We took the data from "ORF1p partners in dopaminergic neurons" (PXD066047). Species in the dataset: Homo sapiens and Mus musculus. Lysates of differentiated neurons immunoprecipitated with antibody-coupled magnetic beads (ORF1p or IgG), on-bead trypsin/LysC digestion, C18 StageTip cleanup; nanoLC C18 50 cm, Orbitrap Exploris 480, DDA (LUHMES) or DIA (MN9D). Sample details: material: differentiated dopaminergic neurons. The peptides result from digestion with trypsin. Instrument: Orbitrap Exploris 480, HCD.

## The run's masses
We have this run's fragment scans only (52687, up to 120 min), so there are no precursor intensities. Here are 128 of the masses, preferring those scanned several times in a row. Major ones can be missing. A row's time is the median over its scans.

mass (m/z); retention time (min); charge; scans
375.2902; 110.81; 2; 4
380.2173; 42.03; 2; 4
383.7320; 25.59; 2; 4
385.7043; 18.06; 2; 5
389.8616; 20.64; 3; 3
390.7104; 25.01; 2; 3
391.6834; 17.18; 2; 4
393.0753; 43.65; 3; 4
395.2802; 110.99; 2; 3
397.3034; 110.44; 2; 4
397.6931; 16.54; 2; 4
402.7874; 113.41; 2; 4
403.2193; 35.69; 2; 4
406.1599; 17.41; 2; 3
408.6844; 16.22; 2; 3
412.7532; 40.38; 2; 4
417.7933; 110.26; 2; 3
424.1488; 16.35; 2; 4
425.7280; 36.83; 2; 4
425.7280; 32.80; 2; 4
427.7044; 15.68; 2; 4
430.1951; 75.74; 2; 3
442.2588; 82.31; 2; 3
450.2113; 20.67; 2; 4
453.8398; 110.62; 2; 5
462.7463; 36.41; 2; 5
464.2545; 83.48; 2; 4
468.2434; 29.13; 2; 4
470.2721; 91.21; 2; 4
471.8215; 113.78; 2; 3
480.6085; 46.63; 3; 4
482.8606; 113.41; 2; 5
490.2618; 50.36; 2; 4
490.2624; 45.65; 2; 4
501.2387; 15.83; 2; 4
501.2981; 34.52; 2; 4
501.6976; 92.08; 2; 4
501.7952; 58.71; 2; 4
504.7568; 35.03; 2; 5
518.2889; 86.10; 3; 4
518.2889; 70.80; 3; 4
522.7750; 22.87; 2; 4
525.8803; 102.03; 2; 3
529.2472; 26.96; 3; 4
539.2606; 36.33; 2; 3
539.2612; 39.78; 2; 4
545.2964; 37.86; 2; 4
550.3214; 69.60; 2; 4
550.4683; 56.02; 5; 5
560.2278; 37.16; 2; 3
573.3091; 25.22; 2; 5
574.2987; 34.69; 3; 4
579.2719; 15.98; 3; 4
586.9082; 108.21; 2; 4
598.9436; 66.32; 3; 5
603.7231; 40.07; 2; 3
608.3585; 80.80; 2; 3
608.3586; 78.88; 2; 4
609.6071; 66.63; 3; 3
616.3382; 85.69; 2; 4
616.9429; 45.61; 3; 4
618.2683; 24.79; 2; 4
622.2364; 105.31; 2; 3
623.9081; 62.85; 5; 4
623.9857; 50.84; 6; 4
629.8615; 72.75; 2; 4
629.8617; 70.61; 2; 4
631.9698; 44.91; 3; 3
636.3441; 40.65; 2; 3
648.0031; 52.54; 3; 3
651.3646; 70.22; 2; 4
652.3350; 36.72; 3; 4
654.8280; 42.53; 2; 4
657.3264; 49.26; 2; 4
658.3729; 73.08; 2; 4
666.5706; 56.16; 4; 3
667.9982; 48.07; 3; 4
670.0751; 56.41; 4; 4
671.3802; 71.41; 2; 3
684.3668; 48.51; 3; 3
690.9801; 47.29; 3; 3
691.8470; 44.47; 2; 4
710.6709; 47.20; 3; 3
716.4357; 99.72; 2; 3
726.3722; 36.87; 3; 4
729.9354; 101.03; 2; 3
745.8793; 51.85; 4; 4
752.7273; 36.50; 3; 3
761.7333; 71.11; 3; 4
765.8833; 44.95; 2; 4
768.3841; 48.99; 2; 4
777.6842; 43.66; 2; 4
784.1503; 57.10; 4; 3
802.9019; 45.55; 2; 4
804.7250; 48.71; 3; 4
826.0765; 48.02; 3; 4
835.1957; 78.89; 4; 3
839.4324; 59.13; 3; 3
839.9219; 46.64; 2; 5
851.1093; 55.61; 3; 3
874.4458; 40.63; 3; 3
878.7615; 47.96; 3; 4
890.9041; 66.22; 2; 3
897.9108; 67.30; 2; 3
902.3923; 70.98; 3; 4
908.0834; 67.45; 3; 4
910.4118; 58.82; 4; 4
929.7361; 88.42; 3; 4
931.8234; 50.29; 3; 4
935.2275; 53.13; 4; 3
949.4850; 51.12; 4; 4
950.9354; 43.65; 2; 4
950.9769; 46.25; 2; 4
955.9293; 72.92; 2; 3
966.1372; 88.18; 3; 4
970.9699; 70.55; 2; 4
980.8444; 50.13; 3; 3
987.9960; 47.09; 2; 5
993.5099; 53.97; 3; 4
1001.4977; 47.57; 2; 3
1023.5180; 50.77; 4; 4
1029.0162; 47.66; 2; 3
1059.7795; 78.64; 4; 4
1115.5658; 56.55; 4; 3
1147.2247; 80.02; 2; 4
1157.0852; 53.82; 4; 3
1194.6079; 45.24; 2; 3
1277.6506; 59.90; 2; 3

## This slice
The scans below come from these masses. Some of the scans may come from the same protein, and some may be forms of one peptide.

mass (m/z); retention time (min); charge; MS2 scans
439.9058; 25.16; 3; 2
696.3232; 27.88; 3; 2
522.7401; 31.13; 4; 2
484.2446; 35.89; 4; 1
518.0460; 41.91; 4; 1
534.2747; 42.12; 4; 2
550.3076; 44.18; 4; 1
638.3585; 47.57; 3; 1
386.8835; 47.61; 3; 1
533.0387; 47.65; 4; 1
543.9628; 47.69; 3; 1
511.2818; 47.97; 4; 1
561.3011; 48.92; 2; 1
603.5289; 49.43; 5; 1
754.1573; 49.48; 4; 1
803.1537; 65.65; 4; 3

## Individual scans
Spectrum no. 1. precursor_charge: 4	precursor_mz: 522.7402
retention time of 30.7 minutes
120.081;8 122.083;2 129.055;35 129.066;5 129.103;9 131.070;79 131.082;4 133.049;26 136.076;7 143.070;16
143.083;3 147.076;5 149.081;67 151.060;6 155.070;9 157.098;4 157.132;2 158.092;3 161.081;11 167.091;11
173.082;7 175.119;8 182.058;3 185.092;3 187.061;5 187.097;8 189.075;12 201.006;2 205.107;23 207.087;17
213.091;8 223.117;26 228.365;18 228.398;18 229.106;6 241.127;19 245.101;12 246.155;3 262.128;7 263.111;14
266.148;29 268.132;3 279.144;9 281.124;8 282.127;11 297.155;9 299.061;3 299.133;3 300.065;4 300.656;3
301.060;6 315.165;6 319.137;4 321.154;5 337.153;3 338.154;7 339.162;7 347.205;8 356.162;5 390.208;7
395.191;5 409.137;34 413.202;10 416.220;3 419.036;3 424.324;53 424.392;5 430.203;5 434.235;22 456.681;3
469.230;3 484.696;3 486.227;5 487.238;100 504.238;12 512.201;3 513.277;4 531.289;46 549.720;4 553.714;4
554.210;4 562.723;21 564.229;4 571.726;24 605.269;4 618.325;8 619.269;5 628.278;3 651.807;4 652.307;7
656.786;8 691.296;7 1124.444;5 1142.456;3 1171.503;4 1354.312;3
Assignment: SSSDHHFNQ[Deamidated]TIGSASPSTAR
Confidence in the match: moderate
Alternative assignments: SSSDHHFN[Deamidated]QTIGSASPSTAR (very low)
The fragments leave the site open.
Marked peaks under the best match:
- y(5), 531.289
- y(5)^2, 266.148
- b(10)^2, 571.726
- y(4), 434.235
- b(10)-H2O^2, 562.723
- immonium F, 120.081
- b(12)^2, 656.786
- y(6), 618.325
- y(1), 175.119
- y(3), 347.205
- b(13)-H2O^2, 691.296
- a(2), 147.076
- b(11)-H2O^2, 619.269
- b(10)-H2O, 1124.444
- y(5)-H2O, 513.277
- y(4)-H2O, 416.220
- b(8)^2, 456.681
- b(10), 1142.456
- b(9)-H2O^2, 512.201
- b(11)^2, 628.278
- y(2), 246.155
- y(6)-H2O^2, 300.656
- y(1)-NH3, 158.092

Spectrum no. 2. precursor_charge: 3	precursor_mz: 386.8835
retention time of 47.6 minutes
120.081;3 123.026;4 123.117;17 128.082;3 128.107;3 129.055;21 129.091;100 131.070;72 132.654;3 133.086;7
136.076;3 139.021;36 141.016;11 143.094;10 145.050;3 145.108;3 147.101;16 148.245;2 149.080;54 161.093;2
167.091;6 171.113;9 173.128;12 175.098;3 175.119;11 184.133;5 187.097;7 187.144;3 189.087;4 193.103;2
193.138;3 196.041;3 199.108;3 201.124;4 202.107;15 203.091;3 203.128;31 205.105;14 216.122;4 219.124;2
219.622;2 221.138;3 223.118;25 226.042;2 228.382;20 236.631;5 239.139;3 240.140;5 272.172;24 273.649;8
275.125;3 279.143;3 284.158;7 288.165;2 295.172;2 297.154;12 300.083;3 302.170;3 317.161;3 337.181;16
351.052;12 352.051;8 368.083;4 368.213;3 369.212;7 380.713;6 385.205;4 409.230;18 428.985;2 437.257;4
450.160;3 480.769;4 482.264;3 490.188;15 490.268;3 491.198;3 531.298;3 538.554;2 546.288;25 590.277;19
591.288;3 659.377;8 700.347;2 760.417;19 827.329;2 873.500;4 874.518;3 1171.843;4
Assignment: PTSLTIHHPR
Confidence in the match: very high
Alternative assignments: none
Marked peaks:
- y(4), 546.288
- y(2), 272.172
- y(6), 760.417
- y(3), 409.230
- y(1), 175.119
- a(2), 171.113
- y(4)^2, 273.649
- y(5), 659.377
- y(6)^2, 380.713
- y(8)^2, 480.769
- y(7), 873.500
- y(7)^2, 437.257
- b(5)-H2O, 482.264
- b(2), 199.108
- y(9)^2, 531.298

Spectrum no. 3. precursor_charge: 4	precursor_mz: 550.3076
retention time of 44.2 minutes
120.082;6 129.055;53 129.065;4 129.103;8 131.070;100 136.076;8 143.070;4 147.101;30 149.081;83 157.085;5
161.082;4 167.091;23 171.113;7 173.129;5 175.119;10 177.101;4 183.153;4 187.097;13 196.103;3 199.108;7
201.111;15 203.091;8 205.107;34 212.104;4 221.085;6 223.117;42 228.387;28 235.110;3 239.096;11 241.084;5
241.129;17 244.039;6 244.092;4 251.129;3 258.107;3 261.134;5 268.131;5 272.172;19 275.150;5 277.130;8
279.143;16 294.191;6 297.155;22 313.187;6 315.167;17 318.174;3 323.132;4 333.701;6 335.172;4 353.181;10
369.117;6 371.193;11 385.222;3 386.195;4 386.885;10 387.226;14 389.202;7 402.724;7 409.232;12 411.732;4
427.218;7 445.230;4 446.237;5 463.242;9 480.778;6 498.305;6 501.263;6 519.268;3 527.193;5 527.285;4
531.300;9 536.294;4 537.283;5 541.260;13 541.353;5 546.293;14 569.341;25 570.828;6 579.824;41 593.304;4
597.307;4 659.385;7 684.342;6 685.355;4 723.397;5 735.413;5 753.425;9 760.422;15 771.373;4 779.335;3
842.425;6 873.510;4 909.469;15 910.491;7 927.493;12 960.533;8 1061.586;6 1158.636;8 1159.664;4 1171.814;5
Against scan 2, this peptide measures about 1039.57 Da heavier. Recurring here: that scan's y(1), y(2), y(3), y(4), y(6), y(7), y(8)^2 and y(9)^2.
Assignment: ERVIAPSSSLPTSLTIHHPR
Confidence in the match: very high
Alternative assignments: none
Marked peaks:
- y(10)^2, 579.824
- b(5), 569.341
- y(2), 272.172
- y(6), 760.422
- b(9)-H2O, 909.469
- y(4), 546.293
- b(9), 927.493
- y(3), 409.232
- y(10)^3, 386.885
- y(1), 175.119
- y(9)^2, 531.300
- b(7), 753.425
- y(8), 960.533
- y(10), 1158.636
- b(4), 498.305
- b(6)^2, 333.701
- y(8)^2, 480.778
- y(9), 1061.586
- b(7)-H2O, 735.413
- y(13)^2, 723.397
- b(8)-H2O^2, 411.732
- y(7), 873.510
- b(3), 385.222

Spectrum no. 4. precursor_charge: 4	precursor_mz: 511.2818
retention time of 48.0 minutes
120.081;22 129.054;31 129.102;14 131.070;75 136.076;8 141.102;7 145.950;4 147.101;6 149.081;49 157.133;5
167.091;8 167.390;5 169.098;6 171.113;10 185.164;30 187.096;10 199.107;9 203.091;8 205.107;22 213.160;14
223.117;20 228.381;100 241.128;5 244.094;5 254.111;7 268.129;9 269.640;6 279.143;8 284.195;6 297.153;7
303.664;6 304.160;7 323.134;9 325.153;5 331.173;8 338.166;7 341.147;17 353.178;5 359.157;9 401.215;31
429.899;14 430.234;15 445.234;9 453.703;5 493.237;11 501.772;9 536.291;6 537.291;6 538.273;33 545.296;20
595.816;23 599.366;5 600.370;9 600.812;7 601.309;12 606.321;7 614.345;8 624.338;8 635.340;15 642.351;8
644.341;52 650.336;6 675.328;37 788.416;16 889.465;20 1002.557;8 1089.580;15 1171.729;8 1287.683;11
Assignment: VIAPSSSLPTSLTIHHPRE
Confidence in the match: very high
Alternative assignments: none
Marked peaks:
- y(11)^2, 644.341
- y(5), 675.328
- y(4), 538.273
- y(3), 401.215
- a(2), 185.164
- y(10)^2, 595.816
- y(7), 889.465
- y(9)^2, 545.296
- y(6), 788.416
- y(11)^3 isotope, 430.234
- y(11)-H2O^2, 635.340
- y(9), 1089.580
- b(2), 213.160
- y(11)^3, 429.899
- y(11), 1287.683
- internal PSSS, 359.157
- y(7)^2, 445.234
- y(8)^2, 501.772
- y(8), 1002.557
- b(7), 642.351
- b(7)-H2O, 624.338
- y(2), 304.160
- y(5)^2, 338.166
- b(3), 284.195
- y(4)^2, 269.640
- y(9)-H2O^2, 536.291

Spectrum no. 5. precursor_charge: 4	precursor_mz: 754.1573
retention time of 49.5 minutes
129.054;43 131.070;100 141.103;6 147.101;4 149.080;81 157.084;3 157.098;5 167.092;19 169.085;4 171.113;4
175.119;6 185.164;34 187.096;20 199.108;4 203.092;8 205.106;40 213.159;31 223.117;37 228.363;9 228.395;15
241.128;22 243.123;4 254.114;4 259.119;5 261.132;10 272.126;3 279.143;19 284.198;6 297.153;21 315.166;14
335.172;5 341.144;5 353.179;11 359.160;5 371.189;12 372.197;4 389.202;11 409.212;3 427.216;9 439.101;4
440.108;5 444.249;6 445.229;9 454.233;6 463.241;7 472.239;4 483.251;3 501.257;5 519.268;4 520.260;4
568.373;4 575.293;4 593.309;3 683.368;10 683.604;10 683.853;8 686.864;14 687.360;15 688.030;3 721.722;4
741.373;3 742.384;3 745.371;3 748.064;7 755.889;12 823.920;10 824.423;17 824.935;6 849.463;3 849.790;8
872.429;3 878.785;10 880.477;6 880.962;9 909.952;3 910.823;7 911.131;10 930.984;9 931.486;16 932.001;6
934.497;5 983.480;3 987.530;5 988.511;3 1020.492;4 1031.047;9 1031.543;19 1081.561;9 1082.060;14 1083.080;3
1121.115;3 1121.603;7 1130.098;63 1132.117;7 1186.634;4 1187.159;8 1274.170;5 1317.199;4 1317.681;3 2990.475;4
Relative to scan 4, the neutral mass is about 971.50 Da heavier. Shared peaks include scan 4's b(2) and b(3). Moved by the same mass, divided by the ion's charge: that scan's y(5)^2 to 823.920 (y(14)^2 here), y(7)^2 to 930.984 (y(16)^2 here), y(8)^2 to 987.530 (y(17)^2 here), y(9)^2 to 1031.047 (y(18)^2 here), y(10)^2 to 1081.561 (y(19)^2 here).
Assignment: VIAPSSSLPTSLTIHHPRESSNVVVTER
Confidence in the match: very high
Alternative assignments: none
Marked peaks:
- y(20)^2, 1130.098
- a(2), 185.164
- b(2), 213.159
- y(18)^2 isotope, 1031.543
- y(14)^2 isotope, 824.423
- y(16)^2 isotope, 931.486
- y(12)^2 isotope, 687.360
- y(12)^2, 686.864
- y(19)^2 isotope, 1082.060
- y(14)^2, 823.920
- y(19)^2, 1081.561
- y(16)^2, 930.984
- y(18)^2, 1031.047
- y(23)^3 isotope, 849.790
- y(25)^3, 910.823
- y(20)-NH3^2, 1121.603
- y(1), 175.119
- y(15)^2, 880.477
- b(3), 284.198
- y(17)^2, 987.530
- y(26)^3, 934.497
- y(21)^2, 1186.634
- y(24)^2, 1317.199
- internal PSS-H2O, 254.114
- internal HPRE, 520.260
- internal PSSSL, 472.239
- internal PSS, 272.126
- y(23)^3, 849.463

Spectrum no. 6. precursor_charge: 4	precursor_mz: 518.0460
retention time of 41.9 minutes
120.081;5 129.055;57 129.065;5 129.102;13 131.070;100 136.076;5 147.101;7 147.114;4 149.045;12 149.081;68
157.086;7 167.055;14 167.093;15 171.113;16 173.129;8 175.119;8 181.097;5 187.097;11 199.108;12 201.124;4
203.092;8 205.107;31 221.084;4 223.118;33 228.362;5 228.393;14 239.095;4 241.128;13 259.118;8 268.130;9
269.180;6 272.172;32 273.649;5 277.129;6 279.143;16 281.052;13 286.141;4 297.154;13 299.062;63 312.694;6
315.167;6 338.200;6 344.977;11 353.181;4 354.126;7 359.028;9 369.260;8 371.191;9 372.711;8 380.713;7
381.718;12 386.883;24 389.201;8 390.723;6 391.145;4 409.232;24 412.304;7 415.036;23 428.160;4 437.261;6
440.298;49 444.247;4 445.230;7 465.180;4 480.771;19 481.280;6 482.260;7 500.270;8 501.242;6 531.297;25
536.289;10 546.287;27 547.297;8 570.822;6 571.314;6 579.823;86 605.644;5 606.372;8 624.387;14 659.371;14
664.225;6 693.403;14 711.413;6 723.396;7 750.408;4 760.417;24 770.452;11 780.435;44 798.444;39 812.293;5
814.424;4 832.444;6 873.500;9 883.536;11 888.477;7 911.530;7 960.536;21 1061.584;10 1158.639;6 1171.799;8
Relative to scan 3, the neutral mass is about 129.05 Da lighter. The peaks in common include that scan's y(8), y(8)^2, y(9), y(9)^2, y(10), y(10)^2, y(10)^3 and y(13)^2. Shifted by that mass, divided by the ion's charge: that scan's b(4) to 369.260 (b(3) here), b(5) to 440.298 (b(4) here), b(6)^2 to 269.180 (b(5)^2 here), b(7) to 624.387 (b(6) here), b(9) to 798.444 (b(8) here).
Assignment: RVIAPSSSLPTSLTIHHPR
Confidence in the match: very high
Alternative assignments: none
Marked peaks:
- y(10)^2, 579.823
- b(4), 440.298
- b(8)-H2O, 780.435
- b(8), 798.444
- y(2), 272.172
- y(4), 546.287
- y(9)^2, 531.297
- y(3), 409.232
- y(10)^3, 386.883
- y(6), 760.417
- y(8), 960.536
- y(8)^2, 480.771
- internal PT-CO, 171.113
- b(6), 624.387
- b(7)-H2O, 693.403
- y(5), 659.371
- internal PT, 199.108
- a(9), 883.536
- a(8), 770.452
- y(9), 1061.584
- y(7), 873.500
- internal PTS-H2O, 268.130
- b(3), 369.260
- b(6)-H2O, 606.372
- internal PTSLT, 500.270
- y(1), 175.119
- internal SL-CO, 173.129
- y(6)^2, 380.713
- b(9), 911.530
- a(4), 412.304
- y(13)^2, 723.396
- b(6)^2, 312.694
- y(10), 1158.639
- b(8)-H2O^2, 390.723
- b(7), 711.413
- b(5)^2, 269.180
- y(10)-H2O^2, 570.822
- y(7)^2, 437.261
- y(10)-NH3^2, 571.314
- b(2)-NH3^2, 120.081
- y(4)^2, 273.649
- internal PT-H2O, 181.097
- internal PTS, 286.141
- internal SL, 201.124

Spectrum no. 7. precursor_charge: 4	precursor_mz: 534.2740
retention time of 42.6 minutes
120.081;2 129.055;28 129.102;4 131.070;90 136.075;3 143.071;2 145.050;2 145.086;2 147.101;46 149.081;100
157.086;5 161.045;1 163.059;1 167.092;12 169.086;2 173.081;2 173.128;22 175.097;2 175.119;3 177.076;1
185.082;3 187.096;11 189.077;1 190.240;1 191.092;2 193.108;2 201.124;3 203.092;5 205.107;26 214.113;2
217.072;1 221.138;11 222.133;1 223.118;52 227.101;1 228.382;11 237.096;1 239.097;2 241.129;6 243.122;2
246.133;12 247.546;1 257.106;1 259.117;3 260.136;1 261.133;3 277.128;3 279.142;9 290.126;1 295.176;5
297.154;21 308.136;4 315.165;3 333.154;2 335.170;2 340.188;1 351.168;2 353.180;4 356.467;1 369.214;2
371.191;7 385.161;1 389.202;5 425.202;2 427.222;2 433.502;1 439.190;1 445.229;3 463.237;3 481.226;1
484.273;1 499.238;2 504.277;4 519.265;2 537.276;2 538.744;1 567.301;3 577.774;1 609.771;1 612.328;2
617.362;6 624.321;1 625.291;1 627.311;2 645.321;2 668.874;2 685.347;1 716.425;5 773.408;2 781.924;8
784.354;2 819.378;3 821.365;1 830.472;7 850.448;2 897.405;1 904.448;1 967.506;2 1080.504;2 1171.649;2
Assignment: SLSM[Oxidation]HPELANAHNVIVTER
Confidence in the match: high
Alternative assignments: none
Marked peaks:
- a(2), 173.128
- y(14)^2, 781.924
- b(4)-CH4SO, 371.191
- y(7), 830.472
- y(5), 617.362
- y(6), 716.425
- y(4), 504.277
- b(2), 201.124
- y(1), 175.119
- y(15)^3, 567.301
- y(14)-NH3^2, 773.408
- y(17)^3, 645.321
- y(11)^2, 612.328
- y(15)^2, 850.448
- y(12)^2, 668.874
- y(8)^2, 484.273

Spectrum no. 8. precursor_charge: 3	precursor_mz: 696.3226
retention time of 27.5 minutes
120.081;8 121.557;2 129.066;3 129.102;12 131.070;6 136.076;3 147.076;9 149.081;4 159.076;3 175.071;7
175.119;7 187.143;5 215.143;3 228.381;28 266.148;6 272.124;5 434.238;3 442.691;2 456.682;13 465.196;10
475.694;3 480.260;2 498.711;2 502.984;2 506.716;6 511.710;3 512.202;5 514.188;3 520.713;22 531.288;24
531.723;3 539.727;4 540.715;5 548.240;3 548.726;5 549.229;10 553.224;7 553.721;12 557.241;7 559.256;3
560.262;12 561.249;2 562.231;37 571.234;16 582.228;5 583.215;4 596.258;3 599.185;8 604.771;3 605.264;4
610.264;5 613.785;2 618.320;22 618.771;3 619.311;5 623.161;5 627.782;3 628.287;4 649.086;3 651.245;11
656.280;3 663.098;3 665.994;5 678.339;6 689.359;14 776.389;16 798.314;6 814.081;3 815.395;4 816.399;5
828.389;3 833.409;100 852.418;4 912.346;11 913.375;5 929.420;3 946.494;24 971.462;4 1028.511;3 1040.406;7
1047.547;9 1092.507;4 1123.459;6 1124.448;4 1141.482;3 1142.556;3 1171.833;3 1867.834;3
Assignment: SSSDHHFNQTIGSASPSTAR
Confidence in the match: very high
Alternative assignments: none
Marked peaks:
- y(9), 833.409
- b(10)-H2O^2, 562.231
- y(5), 531.288
- y(10), 946.494
- b(9)^2, 520.713
- y(6), 618.320
- b(10)^2, 571.234
- y(8), 776.389
- y(7), 689.359
- b(8)^2, 456.682
- b(6), 651.245
- a(2), 147.076
- y(11), 1047.547
- immonium F, 120.081
- y(1), 175.119
- b(9), 1040.406
- b(2), 175.071
- b(7), 798.314
- b(10)-H2O, 1123.459
- y(5)^2, 266.148
- internal SPS, 272.124
- b(9)-NH3^2, 512.202
- y(9)-H2O, 815.395
- b(10)-NH3, 1124.448
- b(11)^2 isotope, 628.287
- internal SA, 159.076
- b(11)-H2O^2, 618.771
- b(9)-H2O^2, 511.710
- b(5), 514.188
- b(11)^2, 627.782
- b(12)^2, 656.280
- y(4), 434.238

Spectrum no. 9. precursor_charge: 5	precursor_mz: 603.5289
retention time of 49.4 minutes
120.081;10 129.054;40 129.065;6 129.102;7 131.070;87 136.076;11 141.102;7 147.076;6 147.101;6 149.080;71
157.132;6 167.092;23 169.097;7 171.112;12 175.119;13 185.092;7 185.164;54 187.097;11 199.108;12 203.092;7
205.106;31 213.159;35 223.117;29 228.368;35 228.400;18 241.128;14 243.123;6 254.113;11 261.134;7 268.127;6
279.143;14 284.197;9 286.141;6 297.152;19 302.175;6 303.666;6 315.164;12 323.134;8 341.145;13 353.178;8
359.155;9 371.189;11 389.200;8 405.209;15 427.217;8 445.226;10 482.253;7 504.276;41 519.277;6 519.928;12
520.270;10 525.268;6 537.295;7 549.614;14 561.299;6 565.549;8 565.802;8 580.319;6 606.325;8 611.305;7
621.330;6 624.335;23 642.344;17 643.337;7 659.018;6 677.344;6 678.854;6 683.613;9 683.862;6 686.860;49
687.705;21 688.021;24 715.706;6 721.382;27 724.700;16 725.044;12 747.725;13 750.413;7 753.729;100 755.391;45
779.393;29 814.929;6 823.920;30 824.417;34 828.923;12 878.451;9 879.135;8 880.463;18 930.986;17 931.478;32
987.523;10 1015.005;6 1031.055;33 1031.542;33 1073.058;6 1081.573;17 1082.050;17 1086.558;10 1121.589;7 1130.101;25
The same neutral mass as scan 5, at another charge and at about the same time. Recurring here: that scan's y(12)^2, y(14)^2, y(15)^2, y(16)^2, y(17)^2, y(18)^2, y(19)^2 and y(20)^2.
Assignment: VIAPSSSLPTSLTIHHPRESSNVVVTER
Confidence in the match: very high
Alternative assignments: none
Marked peaks:
- y(20)^3, 753.729
- a(2), 185.164
- y(12)^2, 686.860
- y(13)^2, 755.391
- y(4), 504.276
- b(2), 213.159
- y(14)^2 isotope, 824.417
- y(18)^2, 1031.055
- y(14)^2, 823.920
- y(19)^3, 721.382
- y(20)^2, 1130.101
- b(7)-H2O, 624.335
- y(18)^3, 687.705
- y(15)^2, 880.463
- y(16)^2, 930.986
- b(7), 642.344
- y(19)^2, 1081.573
- y(3), 405.209
- y(14)^3, 549.614
- y(1), 175.119
- y(17)^2, 987.523
- y(24)^3, 878.451
- internal PSSS, 359.155
- b(3), 284.197
- b(6)-H2O, 537.295
- y(20)-NH3^2, 1121.589
- y(19)-NH3^2, 1073.058
- internal PTS, 286.141
- b(17)^3, 580.319
- internal PTS-H2O, 268.127
- y(5)^2, 302.175

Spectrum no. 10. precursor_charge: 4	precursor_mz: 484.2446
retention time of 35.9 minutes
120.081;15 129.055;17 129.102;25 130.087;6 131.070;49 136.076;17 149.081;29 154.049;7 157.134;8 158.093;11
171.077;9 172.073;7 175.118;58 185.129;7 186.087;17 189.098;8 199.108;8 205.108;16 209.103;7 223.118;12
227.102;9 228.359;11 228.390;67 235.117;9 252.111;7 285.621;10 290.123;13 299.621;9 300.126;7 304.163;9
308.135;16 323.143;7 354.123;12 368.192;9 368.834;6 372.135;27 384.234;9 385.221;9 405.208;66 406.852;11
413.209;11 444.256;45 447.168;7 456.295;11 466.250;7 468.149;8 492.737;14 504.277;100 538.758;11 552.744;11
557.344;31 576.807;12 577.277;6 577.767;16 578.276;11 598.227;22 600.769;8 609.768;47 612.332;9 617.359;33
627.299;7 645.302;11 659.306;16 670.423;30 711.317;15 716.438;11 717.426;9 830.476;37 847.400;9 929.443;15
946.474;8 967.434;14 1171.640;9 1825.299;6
Against scan 7, this peptide measures about 200.12 Da lighter. The peaks in common include scan 7's y(1), y(4), y(5), y(6), y(7) and y(11)^2.
Assignment: SM[Oxidation]HPELANAHNVIVTER
Confidence in the match: very high
Alternative assignments: none
Marked peaks:
- y(4), 504.277
- y(3), 405.208
- y(1), 175.118
- b(11)^2, 609.768
- y(7), 830.476
- y(5), 617.359
- b(3), 372.135
- b(5), 598.227
- internal AN, 186.087
- b(12)^2, 659.306
- b(3)-CH4SO, 308.135
- b(6), 711.317
- b(9), 967.434
- y(10)^2, 576.807
- b(3)-H2O, 354.123
- y(6), 716.438
- b(11)^3, 406.852
- y(1)-NH3, 158.093
- b(10)^2, 552.744
- y(11)^2, 612.332
- internal PE, 227.102
- y(2), 304.163
- b(5)^2, 299.621
- b(2)-CH4SO, 171.077
- internal LA-CO, 157.134
- internal PE-CO, 199.108
- b(11)-H2O^2, 600.769
- internal HN, 252.111
- internal LA, 185.129
- internal AH, 209.103
- b(10)^3, 368.834

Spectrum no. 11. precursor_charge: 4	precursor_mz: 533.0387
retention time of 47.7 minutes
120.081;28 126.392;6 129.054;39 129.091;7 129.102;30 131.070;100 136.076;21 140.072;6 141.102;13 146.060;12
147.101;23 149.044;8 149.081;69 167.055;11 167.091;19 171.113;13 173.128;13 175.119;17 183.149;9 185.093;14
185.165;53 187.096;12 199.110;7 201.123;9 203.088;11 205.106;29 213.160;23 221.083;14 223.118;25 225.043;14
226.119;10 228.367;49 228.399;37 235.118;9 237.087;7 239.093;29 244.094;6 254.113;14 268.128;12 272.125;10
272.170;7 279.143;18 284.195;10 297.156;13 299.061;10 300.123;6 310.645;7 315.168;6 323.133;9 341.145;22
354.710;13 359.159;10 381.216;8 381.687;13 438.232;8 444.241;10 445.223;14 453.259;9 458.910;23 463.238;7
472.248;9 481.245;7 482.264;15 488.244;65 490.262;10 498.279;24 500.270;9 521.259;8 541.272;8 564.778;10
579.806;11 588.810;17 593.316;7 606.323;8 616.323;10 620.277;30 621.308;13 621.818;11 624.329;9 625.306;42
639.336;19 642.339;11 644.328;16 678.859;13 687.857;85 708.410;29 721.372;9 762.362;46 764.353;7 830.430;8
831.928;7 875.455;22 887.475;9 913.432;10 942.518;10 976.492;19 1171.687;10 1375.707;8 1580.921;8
Against scan 4, the neutral mass is about 87.03 Da heavier. Recurring here: that scan's b(2), b(3) and b(7). Moved by the same mass, divided by the ion's charge: that scan's y(3) to 488.244 (y(4) here), y(4) to 625.306 (y(5) here), y(5) to 762.362 (y(6) here), y(5)^2 to 381.687 (y(6)^2 here), y(6) to 875.455 (y(7) here).
Assignment: VIAPSSSLPTSLTIHHPRES
Confidence in the match: very high
Alternative assignments: none
Marked peaks:
- y(12)^2, 687.857
- y(4), 488.244
- a(2), 185.165
- y(6), 762.362
- y(5), 625.306
- b(2), 213.160
- y(12)^3, 458.910
- y(7), 875.455
- y(8), 976.492
- y(11)^2, 639.336
- y(10)^2, 588.810
- internal PSS-H2O, 254.113
- y(12)-H2O^2, 678.859
- y(6)^2, 381.687
- y(3)-H2O^2, 187.096
- y(10)-H2O^2, 579.806
- b(7), 642.339
- internal PSS, 272.125
- internal PSSS, 359.159
- b(3), 284.195
- internal PTSLT, 500.270
- b(7)-H2O, 624.329
- y(7)^2, 438.232

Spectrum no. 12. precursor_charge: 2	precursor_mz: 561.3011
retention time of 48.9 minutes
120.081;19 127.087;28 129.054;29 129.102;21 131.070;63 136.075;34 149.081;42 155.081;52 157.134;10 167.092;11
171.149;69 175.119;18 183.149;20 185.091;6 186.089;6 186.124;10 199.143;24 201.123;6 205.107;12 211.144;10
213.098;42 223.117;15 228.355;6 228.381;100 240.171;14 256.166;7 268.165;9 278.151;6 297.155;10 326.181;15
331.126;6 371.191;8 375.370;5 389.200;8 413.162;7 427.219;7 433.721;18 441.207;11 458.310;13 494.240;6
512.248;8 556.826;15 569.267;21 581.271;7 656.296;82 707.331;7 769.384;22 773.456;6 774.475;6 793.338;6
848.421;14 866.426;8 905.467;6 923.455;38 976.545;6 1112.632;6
Assignment: VVGPISGADLHG
Confidence in the match: very high
Alternative assignments: none
Marked peaks:
- y(7), 656.296
- a(2), 171.149
- y(2), 213.098
- y(10), 923.455
- b(2), 199.143
- y(8), 769.384
- y(6), 569.267
- y(9)^2, 433.721
- y(3), 326.181
- y(9)-H2O, 848.421
- y(4), 441.207
- internal GPI, 268.165
- y(5), 512.248
- y(9), 866.426
- b(3), 256.166
- y(5)-H2O, 494.240
- internal SGAD, 331.126

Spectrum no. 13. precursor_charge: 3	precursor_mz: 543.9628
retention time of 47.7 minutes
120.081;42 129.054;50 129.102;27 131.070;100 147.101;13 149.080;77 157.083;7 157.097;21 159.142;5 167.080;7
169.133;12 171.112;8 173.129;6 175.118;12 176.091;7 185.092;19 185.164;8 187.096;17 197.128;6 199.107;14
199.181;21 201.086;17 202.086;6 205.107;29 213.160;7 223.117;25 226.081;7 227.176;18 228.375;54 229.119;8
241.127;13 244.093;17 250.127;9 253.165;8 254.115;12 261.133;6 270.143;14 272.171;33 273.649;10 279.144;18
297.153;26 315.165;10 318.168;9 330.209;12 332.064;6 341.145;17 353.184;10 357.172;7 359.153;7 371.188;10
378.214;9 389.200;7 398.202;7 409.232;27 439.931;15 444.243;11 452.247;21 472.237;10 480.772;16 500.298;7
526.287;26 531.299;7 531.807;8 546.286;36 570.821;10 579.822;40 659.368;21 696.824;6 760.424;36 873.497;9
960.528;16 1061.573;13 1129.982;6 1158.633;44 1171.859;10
Against scan 6, this peptide measures about 439.29 Da lighter. Shared peaks include scan 6's y(6), y(7), y(8), y(8)^2, y(9), y(9)^2, y(10) and y(10)^2. Moved by the same mass: that scan's b(8) to 359.153 (b(4) here), b(9) to 472.237 (b(5) here).
Assignment: PSSSLPTSLTIHHPR
Confidence in the match: very high
Alternative assignments: none
Marked peaks:
- y(10), 1158.633
- y(10)^2, 579.822
- y(6), 760.424
- y(4), 546.286
- y(2), 272.171
- y(3), 409.232
- a(2), 157.097
- y(5), 659.368
- b(2), 185.092
- b(4)-H2O, 341.145
- y(8)^2, 480.772
- y(8), 960.528
- y(9), 1061.573
- y(1), 175.118
- b(3)-H2O, 254.115
- a(5), 444.243
- y(4)^2, 273.649
- b(5), 472.237
- y(10)-H2O^2, 570.821
- y(7), 873.497
- b(2)-H2O, 167.080
- b(4), 359.153
- y(9)^2, 531.299

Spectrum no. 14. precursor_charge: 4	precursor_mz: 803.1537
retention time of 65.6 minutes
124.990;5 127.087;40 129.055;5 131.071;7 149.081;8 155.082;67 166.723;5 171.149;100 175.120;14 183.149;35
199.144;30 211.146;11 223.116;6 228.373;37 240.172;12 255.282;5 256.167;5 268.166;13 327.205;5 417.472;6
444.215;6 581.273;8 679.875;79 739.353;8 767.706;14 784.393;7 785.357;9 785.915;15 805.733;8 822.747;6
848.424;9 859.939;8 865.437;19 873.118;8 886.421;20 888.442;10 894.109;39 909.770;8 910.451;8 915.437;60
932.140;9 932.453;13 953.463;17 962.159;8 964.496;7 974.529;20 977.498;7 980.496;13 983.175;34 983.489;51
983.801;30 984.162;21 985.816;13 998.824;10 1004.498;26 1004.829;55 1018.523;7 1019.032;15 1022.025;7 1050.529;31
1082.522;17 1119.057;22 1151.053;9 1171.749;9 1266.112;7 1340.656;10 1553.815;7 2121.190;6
Assignment: VVGPISGADLHGM[Oxidation]LEM[Oxidation]PDLRDGSNVIVTER
Confidence in the match: high
Alternative assignments: none
Marked peaks:
- a(2), 171.149
- y(12)^2, 679.875
- y(25)^3, 915.437
- y(28)^3 isotope, 1004.829
- y(19)-CH4SO^2, 1050.529
- b(2), 199.144
- y(28)^3, 1004.498
- y(20)-CH4SO^2, 1119.057
- y(9), 974.529
- y(24)^3, 886.421
- y(19)^2, 1082.522
- y(14)^2, 785.915
- y(1), 175.120
- y(20)^3, 767.706
- internal GPI, 268.166
- y(17)^2, 980.496
- y(20)^2, 1151.053
- internal NVI, 327.205
- b(3), 256.167

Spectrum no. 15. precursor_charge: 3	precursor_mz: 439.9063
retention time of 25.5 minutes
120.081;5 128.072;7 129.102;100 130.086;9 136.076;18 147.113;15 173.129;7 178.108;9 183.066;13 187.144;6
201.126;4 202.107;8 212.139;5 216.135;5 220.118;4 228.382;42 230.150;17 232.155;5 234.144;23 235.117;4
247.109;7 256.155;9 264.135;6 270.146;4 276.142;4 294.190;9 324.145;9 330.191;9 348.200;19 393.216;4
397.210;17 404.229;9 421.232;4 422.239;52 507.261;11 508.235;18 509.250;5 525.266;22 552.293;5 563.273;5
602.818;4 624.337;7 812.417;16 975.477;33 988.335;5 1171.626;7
Assignment: ITKYSTVQYSK
Confidence in the match: very high
Alternative assignments: none
Marked peaks:
- y(1)-H2O, 129.102
- y(8), 975.477
- y(2), 234.144
- y(4), 525.266
- immonium Y, 136.076
- y(4)-NH3, 508.235
- y(3), 397.210
- y(7), 812.417
- y(1), 147.113
- y(4)-H2O, 507.261
- y(1)-NH3, 130.086
- y(5), 624.337
- a(2), 187.144
- y(2)-H2O, 216.135
- y(9)^2, 552.293
- internal TKY, 393.216
- y(10)^2, 602.818

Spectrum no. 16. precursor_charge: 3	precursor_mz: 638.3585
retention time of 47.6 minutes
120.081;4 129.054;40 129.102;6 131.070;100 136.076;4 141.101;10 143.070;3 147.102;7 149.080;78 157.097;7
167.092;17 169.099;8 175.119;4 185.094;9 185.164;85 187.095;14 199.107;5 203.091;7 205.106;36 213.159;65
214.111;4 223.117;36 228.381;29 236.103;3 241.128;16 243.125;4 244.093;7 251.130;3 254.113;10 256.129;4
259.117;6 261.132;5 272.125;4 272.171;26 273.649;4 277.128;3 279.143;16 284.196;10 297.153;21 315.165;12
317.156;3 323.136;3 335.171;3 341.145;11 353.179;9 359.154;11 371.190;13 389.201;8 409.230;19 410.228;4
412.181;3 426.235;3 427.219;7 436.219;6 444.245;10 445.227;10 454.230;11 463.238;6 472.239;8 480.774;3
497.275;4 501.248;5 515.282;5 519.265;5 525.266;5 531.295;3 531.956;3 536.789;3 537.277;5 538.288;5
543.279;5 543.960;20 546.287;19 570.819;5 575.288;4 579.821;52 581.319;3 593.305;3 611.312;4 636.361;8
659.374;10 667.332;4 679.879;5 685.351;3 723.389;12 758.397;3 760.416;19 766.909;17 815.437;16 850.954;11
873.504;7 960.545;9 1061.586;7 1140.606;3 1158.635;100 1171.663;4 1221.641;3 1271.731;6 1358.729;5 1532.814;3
Relative to scan 4, this peptide measures about 129.04 Da lighter. Recurring here: that scan's b(2) and b(3). Moved by the same mass, divided by the ion's charge: that scan's y(2) to 175.119 (y(1) here), y(3) to 272.171 (y(2) here), y(4) to 409.230 (y(3) here), y(5) to 546.287 (y(4) here), y(5)^2 to 273.649 (y(4)^2 here).
Assignment: VIAPSSSLPTSLTIHHPR
Confidence in the match: very high
Alternative assignments: none
Marked peaks:
- y(10), 1158.635
- a(2), 185.164
- b(2), 213.159
- y(10)^2, 579.821
- y(2), 272.171
- y(15)^3, 543.960
- y(6), 760.416
- y(3), 409.230
- y(4), 546.287
- y(14)^2, 766.909
- y(15)^2, 815.437
- y(13)^2, 723.389
- y(16)^2, 850.954
- internal PSSS, 359.154
- y(5), 659.374
- b(3), 284.196
- internal PSS-H2O, 254.113
- y(8), 960.545
- y(11)^2, 636.361
- internal PSSSL, 472.239
- y(9), 1061.586
- y(7), 873.504
- y(11), 1271.731
- y(12)^2, 679.879
- y(10)-H2O^2, 570.819
- internal PT, 199.107
- internal PSS, 272.125
- internal APS, 256.129
- y(1), 175.119
- y(4)^2, 273.649
- y(8)^2, 480.774
- y(9)^2, 531.295
- y(14)-NH3^2, 758.397
- y(14), 1532.814

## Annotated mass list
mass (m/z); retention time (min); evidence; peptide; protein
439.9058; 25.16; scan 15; ITKYSTVQYSK; DSG1 (or a close relative), a contaminant
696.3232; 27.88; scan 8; SSSDHHFNQTIGSASPSTAR; DSG1, a contaminant
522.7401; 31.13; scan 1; SSSDHHFNQ[Deamidated]TIGSASPSTAR (site uncertain); DSG1, a contaminant
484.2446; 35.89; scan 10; SM[Oxidation]HPELANAHNVIVTER; DSG1, a contaminant
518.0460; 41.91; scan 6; RVIAPSSSLPTSLTIHHPR; DSG1, a contaminant
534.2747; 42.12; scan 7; SLSM[Oxidation]HPELANAHNVIVTER; DSG1, a contaminant
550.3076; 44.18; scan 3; ERVIAPSSSLPTSLTIHHPR; DSG1, a contaminant
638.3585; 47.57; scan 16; VIAPSSSLPTSLTIHHPR; DSG1, a contaminant
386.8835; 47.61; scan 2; PTSLTIHHPR; DSG1, a contaminant
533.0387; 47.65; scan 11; VIAPSSSLPTSLTIHHPRES; DSG1, a contaminant
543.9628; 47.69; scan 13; PSSSLPTSLTIHHPR; DSG1, a contaminant
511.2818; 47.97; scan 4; VIAPSSSLPTSLTIHHPRE; DSG1, a contaminant
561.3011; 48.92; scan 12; VVGPISGADLHG; DSG1 (or a close relative), a contaminant
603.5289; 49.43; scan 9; VIAPSSSLPTSLTIHHPRESSNVVVTER; DSG1, a contaminant
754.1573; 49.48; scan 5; VIAPSSSLPTSLTIHHPRESSNVVVTER; DSG1, a contaminant
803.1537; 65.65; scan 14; VVGPISGADLHGM[Oxidation]LEM[Oxidation]PDLRDGSNVIVTER; DSG1, a contaminant

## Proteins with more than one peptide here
- Scans 1, 2, 3, 4, 5, 6, 7, 8, 9, 10, 11, 12, 13, 14, 15 and 16: 14 peptides of Desmoglein-1 (DSG1, Q02413), a common contaminant. These scans cover residues 868-925, 936-954, 1017-1036 and 1039-1049 of its 1049 residues. 2 of the peptides could also come from a close relative.